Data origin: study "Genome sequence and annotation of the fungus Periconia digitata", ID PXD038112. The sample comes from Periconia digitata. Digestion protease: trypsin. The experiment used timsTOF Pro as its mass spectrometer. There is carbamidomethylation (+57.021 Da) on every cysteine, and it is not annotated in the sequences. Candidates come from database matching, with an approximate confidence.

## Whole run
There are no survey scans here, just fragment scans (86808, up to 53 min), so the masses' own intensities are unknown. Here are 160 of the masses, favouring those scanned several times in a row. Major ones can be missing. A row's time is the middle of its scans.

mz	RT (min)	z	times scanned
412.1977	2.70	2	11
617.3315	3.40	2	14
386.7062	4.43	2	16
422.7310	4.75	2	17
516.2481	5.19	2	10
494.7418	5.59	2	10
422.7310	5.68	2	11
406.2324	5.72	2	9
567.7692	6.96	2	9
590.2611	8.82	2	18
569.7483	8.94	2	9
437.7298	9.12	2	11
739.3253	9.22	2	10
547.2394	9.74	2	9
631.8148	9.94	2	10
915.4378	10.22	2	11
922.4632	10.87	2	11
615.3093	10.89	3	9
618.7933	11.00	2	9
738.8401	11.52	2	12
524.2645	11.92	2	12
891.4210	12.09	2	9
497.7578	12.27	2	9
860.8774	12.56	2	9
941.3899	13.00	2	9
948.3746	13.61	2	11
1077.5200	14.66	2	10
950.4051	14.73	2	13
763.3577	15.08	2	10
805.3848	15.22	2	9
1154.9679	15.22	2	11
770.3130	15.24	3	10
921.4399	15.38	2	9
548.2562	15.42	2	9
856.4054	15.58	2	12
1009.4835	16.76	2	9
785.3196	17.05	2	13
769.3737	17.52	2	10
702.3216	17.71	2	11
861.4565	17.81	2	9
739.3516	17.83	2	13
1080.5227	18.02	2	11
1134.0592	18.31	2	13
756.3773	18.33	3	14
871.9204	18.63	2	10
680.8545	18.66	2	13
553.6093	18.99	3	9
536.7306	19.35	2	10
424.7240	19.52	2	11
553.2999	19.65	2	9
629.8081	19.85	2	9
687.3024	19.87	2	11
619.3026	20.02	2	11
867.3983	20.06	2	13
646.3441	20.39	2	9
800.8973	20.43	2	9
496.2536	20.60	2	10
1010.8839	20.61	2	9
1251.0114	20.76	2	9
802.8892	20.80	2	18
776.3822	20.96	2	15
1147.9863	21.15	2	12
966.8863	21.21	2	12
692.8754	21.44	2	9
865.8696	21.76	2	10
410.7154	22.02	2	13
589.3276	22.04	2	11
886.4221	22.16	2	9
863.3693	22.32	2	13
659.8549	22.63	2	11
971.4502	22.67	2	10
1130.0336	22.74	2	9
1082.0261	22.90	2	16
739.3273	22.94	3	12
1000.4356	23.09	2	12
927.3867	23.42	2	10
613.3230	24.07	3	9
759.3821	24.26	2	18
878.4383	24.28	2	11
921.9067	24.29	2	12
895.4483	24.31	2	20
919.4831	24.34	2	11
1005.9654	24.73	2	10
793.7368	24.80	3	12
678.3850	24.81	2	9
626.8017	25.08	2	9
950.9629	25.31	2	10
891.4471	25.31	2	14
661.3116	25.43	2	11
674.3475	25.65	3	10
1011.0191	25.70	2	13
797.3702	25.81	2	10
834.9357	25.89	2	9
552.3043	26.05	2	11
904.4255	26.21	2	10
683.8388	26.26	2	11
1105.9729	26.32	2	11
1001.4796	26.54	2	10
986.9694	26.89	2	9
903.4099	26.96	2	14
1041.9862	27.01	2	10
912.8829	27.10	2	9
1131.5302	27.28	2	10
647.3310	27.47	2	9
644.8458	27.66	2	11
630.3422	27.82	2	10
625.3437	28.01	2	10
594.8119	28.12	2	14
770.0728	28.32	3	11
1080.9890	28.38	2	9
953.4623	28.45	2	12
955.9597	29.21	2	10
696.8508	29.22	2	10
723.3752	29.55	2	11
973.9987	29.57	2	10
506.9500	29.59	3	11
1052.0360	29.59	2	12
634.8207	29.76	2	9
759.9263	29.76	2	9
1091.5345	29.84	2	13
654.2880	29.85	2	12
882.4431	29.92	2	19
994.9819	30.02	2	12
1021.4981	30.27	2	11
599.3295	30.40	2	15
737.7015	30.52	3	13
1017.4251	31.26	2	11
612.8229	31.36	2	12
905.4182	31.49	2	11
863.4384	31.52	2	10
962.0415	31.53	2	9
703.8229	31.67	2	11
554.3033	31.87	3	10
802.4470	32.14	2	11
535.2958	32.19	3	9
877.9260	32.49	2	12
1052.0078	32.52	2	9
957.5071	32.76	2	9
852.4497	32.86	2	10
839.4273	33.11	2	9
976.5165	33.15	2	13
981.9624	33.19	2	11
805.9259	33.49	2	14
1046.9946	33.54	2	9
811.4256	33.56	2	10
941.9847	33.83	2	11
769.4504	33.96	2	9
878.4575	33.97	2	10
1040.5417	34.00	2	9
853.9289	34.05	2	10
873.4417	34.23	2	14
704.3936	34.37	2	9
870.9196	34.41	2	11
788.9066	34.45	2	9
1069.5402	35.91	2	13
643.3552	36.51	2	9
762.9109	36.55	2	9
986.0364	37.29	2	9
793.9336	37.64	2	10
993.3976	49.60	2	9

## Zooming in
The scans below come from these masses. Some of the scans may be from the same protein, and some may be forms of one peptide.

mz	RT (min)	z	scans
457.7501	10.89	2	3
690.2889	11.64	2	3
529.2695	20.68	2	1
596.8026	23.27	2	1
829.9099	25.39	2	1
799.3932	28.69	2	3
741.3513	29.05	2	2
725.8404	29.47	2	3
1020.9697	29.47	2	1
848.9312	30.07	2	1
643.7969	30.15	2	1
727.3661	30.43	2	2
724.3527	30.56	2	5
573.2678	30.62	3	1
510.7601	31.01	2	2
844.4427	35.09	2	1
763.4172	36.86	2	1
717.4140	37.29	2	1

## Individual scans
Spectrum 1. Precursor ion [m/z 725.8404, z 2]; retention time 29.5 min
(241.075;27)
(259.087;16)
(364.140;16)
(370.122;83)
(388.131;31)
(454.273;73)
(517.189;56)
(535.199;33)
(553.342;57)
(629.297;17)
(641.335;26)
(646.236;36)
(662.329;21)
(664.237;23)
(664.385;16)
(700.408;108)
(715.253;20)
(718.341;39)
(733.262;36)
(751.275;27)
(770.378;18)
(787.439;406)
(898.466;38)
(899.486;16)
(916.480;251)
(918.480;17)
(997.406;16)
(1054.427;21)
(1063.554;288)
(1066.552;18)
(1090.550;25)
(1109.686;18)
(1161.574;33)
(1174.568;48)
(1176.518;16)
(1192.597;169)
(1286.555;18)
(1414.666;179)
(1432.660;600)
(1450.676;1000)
First choice: EEEFESFVGHLK
ID confidence: 0.99
From: Cytochrome b mRNA-processing protein 4 (PDIGIT_LOCUS12427, A0A9W4XP87)
Peaks accounted for:
454.273,y4+
553.342,y5+ +V
700.408,y6+ +F
787.439,y7+ +S
916.480,y8+ +E
1063.554,y9+ +F
1192.597,y10+ +E
259.087,b2+ +EE
388.131,b3+ +E
535.199,b4+ +F
664.237,b5+ +E
751.275,b6+ +S
997.406,b8+ +FV
1054.427,b9+ +G
898.466,y8-H2O+
1174.568,y10-H2O+
370.122,b3-H2O+
517.189,b4-H2O+
646.236,b5-H2O+
733.262,b6-H2O+
1286.555,b11-H2O+
1450.676,prec+

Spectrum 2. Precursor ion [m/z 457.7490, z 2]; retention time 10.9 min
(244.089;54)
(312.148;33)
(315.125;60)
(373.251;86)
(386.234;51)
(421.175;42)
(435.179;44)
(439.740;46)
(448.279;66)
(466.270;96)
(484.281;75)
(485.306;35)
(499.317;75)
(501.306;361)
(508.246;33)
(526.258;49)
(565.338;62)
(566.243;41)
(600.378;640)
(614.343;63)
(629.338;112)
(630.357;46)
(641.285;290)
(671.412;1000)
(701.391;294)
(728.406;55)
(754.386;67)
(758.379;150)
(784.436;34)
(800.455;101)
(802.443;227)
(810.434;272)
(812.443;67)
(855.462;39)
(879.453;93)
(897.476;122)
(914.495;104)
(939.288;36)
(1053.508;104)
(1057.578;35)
First choice: NEAVQVVR
ID confidence: 0.99
From: Phospho-2-dehydro-3-deoxyheptonate aldolase (PDIGIT_LOCUS14923, A0A9W4URK4)
Peaks accounted for:
373.251,y3+ +VVR
501.306,y4+ +Q
600.378,y5+ +V
671.412,y6+ +A
800.455,y7+ +E
244.089,b2+ +NE
315.125,b3+ +A
484.281,y4-NH3+
914.495,prec+

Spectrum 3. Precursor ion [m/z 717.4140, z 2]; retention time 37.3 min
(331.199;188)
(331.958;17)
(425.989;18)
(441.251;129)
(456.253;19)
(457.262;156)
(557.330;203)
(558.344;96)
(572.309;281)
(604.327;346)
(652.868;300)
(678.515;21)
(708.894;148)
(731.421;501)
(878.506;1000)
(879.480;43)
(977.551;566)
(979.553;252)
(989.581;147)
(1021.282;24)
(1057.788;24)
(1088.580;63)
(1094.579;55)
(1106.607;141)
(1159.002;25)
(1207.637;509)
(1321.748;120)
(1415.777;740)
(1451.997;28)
First choice: ILTEVFSTIVSPK
ID confidence: 0.99
From: Uncharacterized protein (PDIGIT_LOCUS11488, A0A9W4XRV3)
Peaks accounted for:
331.199,y3+ +SPK
731.421,y7+
878.506,y8+ +F
977.551,y9+ +V
1106.607,y10+ +E
1207.637,y11+ +T
604.327,y11++
457.262,b4+
1088.580,y10-H2O+
708.894,prec-NH3++

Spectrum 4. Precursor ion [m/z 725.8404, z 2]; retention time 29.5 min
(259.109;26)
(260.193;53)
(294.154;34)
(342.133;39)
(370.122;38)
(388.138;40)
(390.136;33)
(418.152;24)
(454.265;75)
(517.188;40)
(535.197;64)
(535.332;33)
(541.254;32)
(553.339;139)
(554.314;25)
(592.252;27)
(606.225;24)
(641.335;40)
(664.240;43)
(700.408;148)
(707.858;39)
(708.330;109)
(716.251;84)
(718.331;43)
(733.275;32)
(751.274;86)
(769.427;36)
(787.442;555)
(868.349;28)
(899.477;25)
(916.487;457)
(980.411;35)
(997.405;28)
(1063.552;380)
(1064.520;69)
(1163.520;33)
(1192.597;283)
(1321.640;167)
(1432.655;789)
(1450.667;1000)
The same precursor as scan 1 and at about the same time. Shared peaks include that scan's b6+, b8+, y5+, y6+, y7+, y8+, y9+ and y10+.
First choice: EEEFESFVGHLK
ID confidence: 0.99
From: Cytochrome b mRNA-processing protein 4 (PDIGIT_LOCUS12427, A0A9W4XP87)
Peaks accounted for:
260.193,y2+ +LK
553.339,y5+ +VGH
700.408,y6+ +F
787.442,y7+ +S
916.487,y8+ +E
1063.552,y9+ +F
1192.597,y10+ +E
1321.640,y11+ +E
388.138,b3+ +EEE
535.197,b4+ +F
664.240,b5+ +E
751.274,b6+ +S
997.405,b8+ +FV
769.427,y7-H2O+
899.477,y8-NH3+
370.122,b3-H2O+
517.188,b4-H2O+
733.275,b6-H2O+
294.154,VGH internal

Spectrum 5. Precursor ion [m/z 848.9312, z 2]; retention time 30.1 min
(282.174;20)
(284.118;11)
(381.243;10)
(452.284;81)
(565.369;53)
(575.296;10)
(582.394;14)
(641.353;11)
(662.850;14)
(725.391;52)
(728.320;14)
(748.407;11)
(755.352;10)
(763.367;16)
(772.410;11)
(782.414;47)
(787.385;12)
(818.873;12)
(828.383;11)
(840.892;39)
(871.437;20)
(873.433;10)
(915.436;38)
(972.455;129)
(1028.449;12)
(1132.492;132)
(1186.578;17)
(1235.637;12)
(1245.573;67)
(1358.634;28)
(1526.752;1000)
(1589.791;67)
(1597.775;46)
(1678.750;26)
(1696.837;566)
First choice: VAPALLCGPDQLEDAK
ID confidence: 0.99
From: Uncharacterized protein (PDIGIT_LOCUS11488, A0A9W4XRV3)
Peaks accounted for:
575.296,y5+
915.436,y8+ +PDQ
972.455,y9+ +G
1132.492,y10+ +C
1245.573,y11+ +L
1358.634,y12+ +L
1526.752,y14+ +PA
1597.775,y15+ +A
452.284,b5+
565.369,b6+ +L
725.391,b7+ +C
782.414,b8+ +G
1235.637,b12+
755.352,y14-NH3++
1696.837,prec+

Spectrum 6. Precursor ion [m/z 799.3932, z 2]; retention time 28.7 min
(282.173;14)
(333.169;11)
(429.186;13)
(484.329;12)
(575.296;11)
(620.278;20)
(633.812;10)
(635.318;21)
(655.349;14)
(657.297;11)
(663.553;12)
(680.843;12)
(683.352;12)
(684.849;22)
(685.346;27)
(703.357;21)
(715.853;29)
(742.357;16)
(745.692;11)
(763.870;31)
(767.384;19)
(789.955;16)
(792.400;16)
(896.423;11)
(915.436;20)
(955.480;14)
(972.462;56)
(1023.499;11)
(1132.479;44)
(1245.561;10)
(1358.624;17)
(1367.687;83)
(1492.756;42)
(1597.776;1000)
Compared with scan 5, the neutral mass is about 99.08 Da lighter. The peaks in common include scan 5's y5+, y8+, y9+, y10+ and y11+. Shifted by that mass: scan 5's b8+ to 683.352 (b7+ here).
First choice: APALLCGPDQLEDAK
ID confidence: 0.90
From: Uncharacterized protein (PDIGIT_LOCUS11488, A0A9W4XRV3)
Peaks accounted for:
333.169,y3+ +DAK
575.296,y5+ +LE
703.357,y6+ +Q
915.436,y8+ +PD
972.462,y9+ +G
1132.479,y10+ +C
1245.561,y11+ +L
763.870,y14++ +PAL
683.352,b7+
1023.499,b10+ +PDQ
685.346,y6-H2O+
1597.776,prec+

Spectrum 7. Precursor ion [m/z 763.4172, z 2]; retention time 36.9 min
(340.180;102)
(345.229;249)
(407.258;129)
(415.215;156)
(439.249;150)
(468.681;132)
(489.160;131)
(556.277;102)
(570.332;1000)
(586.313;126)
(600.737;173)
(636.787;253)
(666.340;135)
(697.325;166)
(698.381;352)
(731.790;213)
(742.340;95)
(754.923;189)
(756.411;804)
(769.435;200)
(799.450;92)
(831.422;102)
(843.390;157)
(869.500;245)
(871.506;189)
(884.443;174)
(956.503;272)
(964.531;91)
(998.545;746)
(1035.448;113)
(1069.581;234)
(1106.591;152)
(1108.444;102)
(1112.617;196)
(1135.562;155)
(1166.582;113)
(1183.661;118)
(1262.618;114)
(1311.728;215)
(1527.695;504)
First choice: LTEAIELWPQGLR
ID confidence: 0.99
From: Uncharacterized protein (PDIGIT_LOCUS11488, A0A9W4XRV3)
Peaks accounted for:
345.229,y3+ +GLR
570.332,y5+ +PQ
756.411,y6+ +W
869.500,y7+ +L
998.545,y8+ +E
1311.728,y11+ +EAI
415.215,b4+
956.503,b8+
754.923,prec-NH3++

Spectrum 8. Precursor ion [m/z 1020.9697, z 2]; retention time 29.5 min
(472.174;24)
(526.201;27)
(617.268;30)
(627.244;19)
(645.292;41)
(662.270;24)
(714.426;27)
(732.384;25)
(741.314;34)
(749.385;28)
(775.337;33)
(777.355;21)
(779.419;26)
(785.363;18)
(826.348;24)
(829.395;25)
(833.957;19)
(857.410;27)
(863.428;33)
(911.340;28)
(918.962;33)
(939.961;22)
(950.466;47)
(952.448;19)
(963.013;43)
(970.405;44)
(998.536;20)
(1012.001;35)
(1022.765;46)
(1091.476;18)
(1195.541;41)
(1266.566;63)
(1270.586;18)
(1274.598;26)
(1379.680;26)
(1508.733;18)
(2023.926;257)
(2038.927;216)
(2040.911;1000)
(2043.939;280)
First choice: unassigned

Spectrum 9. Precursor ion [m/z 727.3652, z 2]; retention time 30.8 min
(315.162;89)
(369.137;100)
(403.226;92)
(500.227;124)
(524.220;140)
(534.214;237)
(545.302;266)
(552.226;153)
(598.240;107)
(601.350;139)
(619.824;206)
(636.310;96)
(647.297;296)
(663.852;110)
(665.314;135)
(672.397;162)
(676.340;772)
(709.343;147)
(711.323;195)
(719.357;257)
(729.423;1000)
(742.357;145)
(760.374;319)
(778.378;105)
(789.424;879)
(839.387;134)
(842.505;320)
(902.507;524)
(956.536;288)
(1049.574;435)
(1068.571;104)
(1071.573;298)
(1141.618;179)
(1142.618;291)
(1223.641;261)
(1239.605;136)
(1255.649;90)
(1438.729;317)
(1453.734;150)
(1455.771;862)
First choice: ETSSFLLMGQNVK
ID confidence: 0.99
From: Uncharacterized protein (PDIGIT_LOCUS11488, A0A9W4XRV3)
Peaks accounted for:
545.302,y5+
676.340,y6+ +M
789.424,y7+ +L
902.507,y8+ +L
1049.574,y9+ +F
1223.641,y11+ +SS
552.226,b5+
665.314,b6+ +L
534.214,b5-H2O+
647.297,b6-H2O+
1453.734,prec+

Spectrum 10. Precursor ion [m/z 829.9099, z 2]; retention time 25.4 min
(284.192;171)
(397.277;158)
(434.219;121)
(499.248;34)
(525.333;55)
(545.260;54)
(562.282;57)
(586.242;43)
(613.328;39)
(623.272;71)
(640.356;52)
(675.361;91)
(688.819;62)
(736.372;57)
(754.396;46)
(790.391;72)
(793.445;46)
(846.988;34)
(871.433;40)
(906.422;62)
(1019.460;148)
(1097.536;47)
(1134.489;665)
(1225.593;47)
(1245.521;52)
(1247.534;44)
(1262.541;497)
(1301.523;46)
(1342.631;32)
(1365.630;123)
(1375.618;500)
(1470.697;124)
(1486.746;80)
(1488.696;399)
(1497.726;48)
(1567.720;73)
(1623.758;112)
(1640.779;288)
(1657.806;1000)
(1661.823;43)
First choice: GIILQDNDDLQGTEK
ID confidence: 0.99
From: Uncharacterized protein (PDIGIT_LOCUS11488, A0A9W4XRV3)
Peaks accounted for:
434.219,y4+
562.282,y5+ +Q
675.361,y6+ +L
790.391,y7+ +D
1019.460,y9+ +ND
1134.489,y10+ +D
1262.541,y11+ +Q
1375.618,y12+ +L
1488.696,y13+ +I
284.192,b3+ +GII
397.277,b4+ +L
525.333,b5+ +Q
640.356,b6+ +D
754.396,b7+ +N
1097.536,b10+ +DDL
1225.593,b11+ +Q
545.260,y5-NH3+
1245.521,y11-NH3+
623.272,y11-NH3++
1470.697,y13-H2O+
1365.630,b13-H2O+

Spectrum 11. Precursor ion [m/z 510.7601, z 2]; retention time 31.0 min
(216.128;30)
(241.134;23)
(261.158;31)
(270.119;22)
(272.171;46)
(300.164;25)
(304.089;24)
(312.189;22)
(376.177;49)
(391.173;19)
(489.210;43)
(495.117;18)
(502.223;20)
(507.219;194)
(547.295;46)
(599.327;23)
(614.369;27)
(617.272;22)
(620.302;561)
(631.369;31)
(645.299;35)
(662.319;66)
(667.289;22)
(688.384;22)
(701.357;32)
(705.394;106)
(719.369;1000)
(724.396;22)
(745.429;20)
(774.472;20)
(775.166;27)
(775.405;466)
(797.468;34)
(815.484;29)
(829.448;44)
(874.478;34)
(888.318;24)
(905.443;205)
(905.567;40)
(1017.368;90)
First choice: unidentified

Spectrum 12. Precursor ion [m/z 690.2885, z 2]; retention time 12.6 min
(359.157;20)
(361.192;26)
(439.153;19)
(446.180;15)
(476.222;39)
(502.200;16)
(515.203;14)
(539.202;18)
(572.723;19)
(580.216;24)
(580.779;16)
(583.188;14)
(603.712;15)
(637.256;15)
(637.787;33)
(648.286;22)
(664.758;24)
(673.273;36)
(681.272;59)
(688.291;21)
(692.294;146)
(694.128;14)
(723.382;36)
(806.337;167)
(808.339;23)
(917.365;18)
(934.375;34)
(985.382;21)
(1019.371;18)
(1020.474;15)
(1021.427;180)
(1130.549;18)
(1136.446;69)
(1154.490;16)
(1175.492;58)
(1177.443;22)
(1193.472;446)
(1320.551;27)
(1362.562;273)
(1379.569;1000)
First choice: SVGDSQNSEDWR
ID confidence: 0.99
From: Phospho-2-dehydro-3-deoxyheptonate aldolase (PDIGIT_LOCUS14923, A0A9W4URK4)
Peaks accounted for:
361.192,y2+ +WR
476.222,y3+ +D
692.294,y5+ +SE
806.337,y6+ +N
1021.427,y8+ +SQ
1136.446,y9+ +D
1193.472,y10+ +G
359.157,b4+
446.180,b5+ +S
688.291,b7+ +QN
1019.371,b10+ +SED
917.365,y7-NH3+
1175.492,y10-H2O+
681.272,prec-H2O++
1379.569,prec+

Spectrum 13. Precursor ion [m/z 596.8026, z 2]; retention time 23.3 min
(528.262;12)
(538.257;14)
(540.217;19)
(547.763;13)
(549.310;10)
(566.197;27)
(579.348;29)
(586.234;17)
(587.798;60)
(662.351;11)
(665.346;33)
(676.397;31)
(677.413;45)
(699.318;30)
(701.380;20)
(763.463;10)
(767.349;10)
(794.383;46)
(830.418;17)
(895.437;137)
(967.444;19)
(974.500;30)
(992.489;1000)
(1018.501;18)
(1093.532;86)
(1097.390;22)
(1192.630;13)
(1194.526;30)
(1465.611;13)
First choice: VTPTEEEIFK
ID confidence: 0.99
From: Cytochrome b mRNA-processing protein 4 (PDIGIT_LOCUS12427, A0A9W4XP87)
Peaks accounted for:
665.346,y5+
794.383,y6+ +E
895.437,y7+ +T
992.489,y8+ +P
1093.532,y9+ +T
528.262,b5+
587.798,prec-H2O++
586.234,PTEEE internal
699.318,PTEEEI internal

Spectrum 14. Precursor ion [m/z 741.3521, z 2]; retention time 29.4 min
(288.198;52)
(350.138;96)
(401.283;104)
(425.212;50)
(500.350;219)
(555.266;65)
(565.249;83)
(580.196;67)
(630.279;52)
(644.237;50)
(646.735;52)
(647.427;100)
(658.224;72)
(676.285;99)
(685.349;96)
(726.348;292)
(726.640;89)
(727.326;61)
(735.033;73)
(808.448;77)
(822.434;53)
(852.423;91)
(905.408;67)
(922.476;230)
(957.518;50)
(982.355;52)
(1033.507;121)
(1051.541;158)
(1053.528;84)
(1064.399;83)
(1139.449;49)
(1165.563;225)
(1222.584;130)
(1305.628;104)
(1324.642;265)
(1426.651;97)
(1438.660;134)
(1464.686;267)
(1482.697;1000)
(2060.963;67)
First choice: GTTGNEDCFVILR
ID confidence: 0.99
From: Phospho-2-dehydro-3-deoxyheptonate aldolase (PDIGIT_LOCUS14923, A0A9W4URK4)
Peaks accounted for:
288.198,y2+ +LR
401.283,y3+ +I
500.350,y4+ +V
647.427,y5+ +F
922.476,y7+ +DC
1051.541,y8+ +E
1165.563,y9+ +N
1222.584,y10+ +G
982.355,b9+
1033.507,y8-H2O+
1305.628,y11-H2O+
658.224,b7-NH3+
1064.399,b10-NH3+

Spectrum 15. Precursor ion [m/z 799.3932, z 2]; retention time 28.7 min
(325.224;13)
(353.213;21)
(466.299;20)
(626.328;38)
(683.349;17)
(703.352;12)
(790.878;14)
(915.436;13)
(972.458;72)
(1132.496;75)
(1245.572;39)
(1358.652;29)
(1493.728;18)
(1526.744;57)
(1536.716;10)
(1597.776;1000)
The same precursor as scan 6 and at about the same time. The peaks in common include scan 6's b7+, y6+, y8+, y9+, y10+ and y11+.
First choice: APALLCGPDQLEDAK
ID confidence: 0.99
From: Uncharacterized protein (PDIGIT_LOCUS11488, A0A9W4XRV3)
Peaks accounted for:
703.352,y6+
915.436,y8+ +PD
972.458,y9+ +G
1132.496,y10+ +C
1245.572,y11+ +L
1358.652,y12+ +L
1526.744,y14+ +PA
353.213,b4+
466.299,b5+ +L
626.328,b6+ +C
683.349,b7+ +G
325.224,a4+
790.878,prec-NH3++
1597.776,prec+

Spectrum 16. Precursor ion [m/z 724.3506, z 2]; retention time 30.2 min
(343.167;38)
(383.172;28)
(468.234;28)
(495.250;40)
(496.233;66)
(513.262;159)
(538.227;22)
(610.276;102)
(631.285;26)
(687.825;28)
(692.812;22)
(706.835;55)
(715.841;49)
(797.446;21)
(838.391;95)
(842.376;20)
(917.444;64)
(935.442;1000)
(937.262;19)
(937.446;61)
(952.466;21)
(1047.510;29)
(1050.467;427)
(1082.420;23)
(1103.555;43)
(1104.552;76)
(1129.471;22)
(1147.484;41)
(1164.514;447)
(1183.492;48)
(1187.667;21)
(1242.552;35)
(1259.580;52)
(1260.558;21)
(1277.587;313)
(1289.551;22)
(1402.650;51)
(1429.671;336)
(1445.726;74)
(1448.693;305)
First choice: GLINDPDIDNSFK
ID confidence: 0.99
From: Phospho-2-dehydro-3-deoxyheptonate aldolase (PDIGIT_LOCUS14923, A0A9W4URK4)
Peaks accounted for:
495.250,y4+
610.276,y5+ +D
838.391,y7+ +DI
935.442,y8+ +P
468.234,y8++
1050.467,y9+ +D
1164.514,y10+ +N
1277.587,y11+ +I
513.262,b5+
917.444,y8-H2O+
1147.484,y10-NH3+
1259.580,y11-H2O+
1260.558,y11-NH3+
496.233,b5-NH3+
715.841,prec-NH3++

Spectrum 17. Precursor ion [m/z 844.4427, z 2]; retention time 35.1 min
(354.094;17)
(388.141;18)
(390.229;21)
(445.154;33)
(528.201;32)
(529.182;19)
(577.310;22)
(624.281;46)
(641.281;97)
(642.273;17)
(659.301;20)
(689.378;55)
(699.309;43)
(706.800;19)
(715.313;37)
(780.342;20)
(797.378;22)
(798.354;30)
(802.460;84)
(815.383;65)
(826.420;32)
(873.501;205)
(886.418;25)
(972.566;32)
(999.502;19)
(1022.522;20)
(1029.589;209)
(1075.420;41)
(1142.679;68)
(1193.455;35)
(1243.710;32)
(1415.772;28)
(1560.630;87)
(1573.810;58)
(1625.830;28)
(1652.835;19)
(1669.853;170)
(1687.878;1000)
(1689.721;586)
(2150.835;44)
First choice: NGTDGTLGVAIDAIGSVK
ID confidence: 0.99
From: Phospho-2-dehydro-3-deoxyheptonate aldolase (PDIGIT_LOCUS14923, A0A9W4URK4)
Peaks accounted for:
390.229,y4+
689.378,y7+ +DAI
802.460,y8+ +I
873.501,y9+ +A
972.566,y10+ +V
1029.589,y11+ +G
1142.679,y12+ +L
1243.710,y13+ +T
1415.772,y15+ +DG
1573.810,y17+ +GT
388.141,b4+
659.301,b7+ +GTL
815.383,b9+ +GV
886.418,b10+ +A
999.502,b11+ +I
528.201,b6-H2O+
529.182,b6-NH3+
641.281,b7-H2O+
642.273,b7-NH3+
797.378,b9-H2O+
798.354,b9-NH3+
1687.878,prec+

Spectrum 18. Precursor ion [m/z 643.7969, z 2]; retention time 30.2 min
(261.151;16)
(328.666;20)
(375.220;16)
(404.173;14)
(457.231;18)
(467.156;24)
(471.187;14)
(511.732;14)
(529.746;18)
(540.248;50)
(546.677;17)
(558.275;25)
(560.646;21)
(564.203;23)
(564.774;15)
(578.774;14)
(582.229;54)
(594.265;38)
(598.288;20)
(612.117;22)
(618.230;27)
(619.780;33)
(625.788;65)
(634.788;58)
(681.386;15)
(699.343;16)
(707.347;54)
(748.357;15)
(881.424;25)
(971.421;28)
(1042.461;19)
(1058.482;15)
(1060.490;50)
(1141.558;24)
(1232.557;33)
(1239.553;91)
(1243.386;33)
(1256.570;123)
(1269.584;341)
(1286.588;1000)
First choice: no confident match

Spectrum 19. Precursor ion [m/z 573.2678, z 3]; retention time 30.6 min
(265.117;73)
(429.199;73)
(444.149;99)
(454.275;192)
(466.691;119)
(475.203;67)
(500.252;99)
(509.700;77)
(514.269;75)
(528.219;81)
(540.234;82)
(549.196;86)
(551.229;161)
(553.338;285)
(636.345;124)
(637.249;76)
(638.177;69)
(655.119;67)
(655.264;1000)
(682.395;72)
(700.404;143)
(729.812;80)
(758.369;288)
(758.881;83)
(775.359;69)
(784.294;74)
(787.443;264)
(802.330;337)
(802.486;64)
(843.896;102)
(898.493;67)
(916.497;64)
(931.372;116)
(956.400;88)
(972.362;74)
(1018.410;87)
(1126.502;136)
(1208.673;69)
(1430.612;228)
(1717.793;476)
Against scan 1, this peptide measures about 267.12 Da heavier. The peaks in common include scan 1's y4+, y5+, y6+, y7+ and y8+. Moved by the same mass: that scan's b4+ to 802.330 (b6+ here), b5+ to 931.372 (b7+ here), b6+ to 1018.410 (b8+ here).
First choice: [Gln->pyro-Glu]-QREEEFESFVGHLK
ID confidence: 0.99
From: Cytochrome b mRNA-processing protein 4 (PDIGIT_LOCUS12427, A0A9W4XP87)
Peaks accounted for:
454.275,y4+
553.338,y5+ +V
700.404,y6+ +F
787.443,y7+ +S
916.497,y8+ +E
655.264,b5+
802.330,b6+ +F
931.372,b7+ +E
1018.410,b8+ +S
509.700,b8++
729.812,b12++
898.493,y8-H2O+
637.249,b5-H2O+

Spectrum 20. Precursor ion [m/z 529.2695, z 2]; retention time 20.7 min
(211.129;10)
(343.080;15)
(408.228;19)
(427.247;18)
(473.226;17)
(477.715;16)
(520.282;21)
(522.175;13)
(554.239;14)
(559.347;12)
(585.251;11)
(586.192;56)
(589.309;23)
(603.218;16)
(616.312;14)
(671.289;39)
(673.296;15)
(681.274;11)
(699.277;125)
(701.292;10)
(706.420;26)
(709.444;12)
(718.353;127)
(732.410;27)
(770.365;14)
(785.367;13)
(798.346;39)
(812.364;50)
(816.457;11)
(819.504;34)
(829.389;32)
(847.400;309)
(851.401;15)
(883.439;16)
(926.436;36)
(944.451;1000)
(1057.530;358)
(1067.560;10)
First choice: LPEEDDLVK
ID confidence: 0.99
From: Uncharacterized protein (PDIGIT_LOCUS11488, A0A9W4XRV3)
Peaks accounted for:
589.309,y5+
718.353,y6+ +E
847.400,y7+ +E
944.451,y8+ +P
699.277,b6+
812.364,b7+ +L
829.389,y7-H2O+
926.436,y8-H2O+
681.274,b6-H2O+
1057.530,prec+
586.192,PEEDD internal

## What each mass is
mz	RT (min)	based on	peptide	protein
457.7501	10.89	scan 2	NEAVQVVR	Phospho-2-dehydro-3-deoxyheptonate aldolase (A0A9W4URK4)
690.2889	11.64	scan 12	SVGDSQNSEDWR	Phospho-2-dehydro-3-deoxyheptonate aldolase (A0A9W4URK4)
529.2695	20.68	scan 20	LPEEDDLVK	Uncharacterized protein (A0A9W4XRV3)
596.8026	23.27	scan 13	VTPTEEEIFK	Cytochrome b mRNA-processing protein 4 (A0A9W4XP87)
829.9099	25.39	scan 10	GIILQDNDDLQGTEK	Uncharacterized protein (A0A9W4XRV3)
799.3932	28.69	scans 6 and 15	APALLCGPDQLEDAK	Uncharacterized protein (A0A9W4XRV3)
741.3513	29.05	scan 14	GTTGNEDCFVILR	Phospho-2-dehydro-3-deoxyheptonate aldolase (A0A9W4URK4)
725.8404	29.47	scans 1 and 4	EEEFESFVGHLK	Cytochrome b mRNA-processing protein 4 (A0A9W4XP87)
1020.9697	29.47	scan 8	no label	-
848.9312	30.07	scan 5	VAPALLCGPDQLEDAK	Uncharacterized protein (A0A9W4XRV3)
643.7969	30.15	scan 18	no label	-
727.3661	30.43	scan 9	ETSSFLLMGQNVK	Uncharacterized protein (A0A9W4XRV3)
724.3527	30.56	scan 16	GLINDPDIDNSFK	Phospho-2-dehydro-3-deoxyheptonate aldolase (A0A9W4URK4)
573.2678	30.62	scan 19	[Gln->pyro-Glu]-QREEEFESFVGHLK	Cytochrome b mRNA-processing protein 4 (A0A9W4XP87)
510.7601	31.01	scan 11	no label	-
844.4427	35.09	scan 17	NGTDGTLGVAIDAIGSVK	Phospho-2-dehydro-3-deoxyheptonate aldolase (A0A9W4URK4)
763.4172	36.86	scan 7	LTEAIELWPQGLR	Uncharacterized protein (A0A9W4XRV3)
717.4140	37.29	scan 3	ILTEVFSTIVSPK	Uncharacterized protein (A0A9W4XRV3)

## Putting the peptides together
- Scans 1, 4, 13 and 19: 3 peptides of Cytochrome b mRNA-processing protein 4 (PDIGIT_LOCUS12427, A0A9W4XP87). These scans cover residues 28-37 and 53-66 of its 82 residues.
- Scans 2, 12, 14, 16 and 17: 5 peptides of Phospho-2-dehydro-3-deoxyheptonate aldolase (PDIGIT_LOCUS14923, A0A9W4URK4). These scans cover residues 10-21, 53-60, 120-132, 201-218 and 236-248 of its 374 residues.
- Scans 3, 5, 6, 7, 9, 10, 15 and 20: 7 peptides of Uncharacterized protein (PDIGIT_LOCUS11488, A0A9W4XRV3). These scans cover residues 81-89, 147-159, 232-244, 400-415, 424-436 and 482-496 of its 810 residues.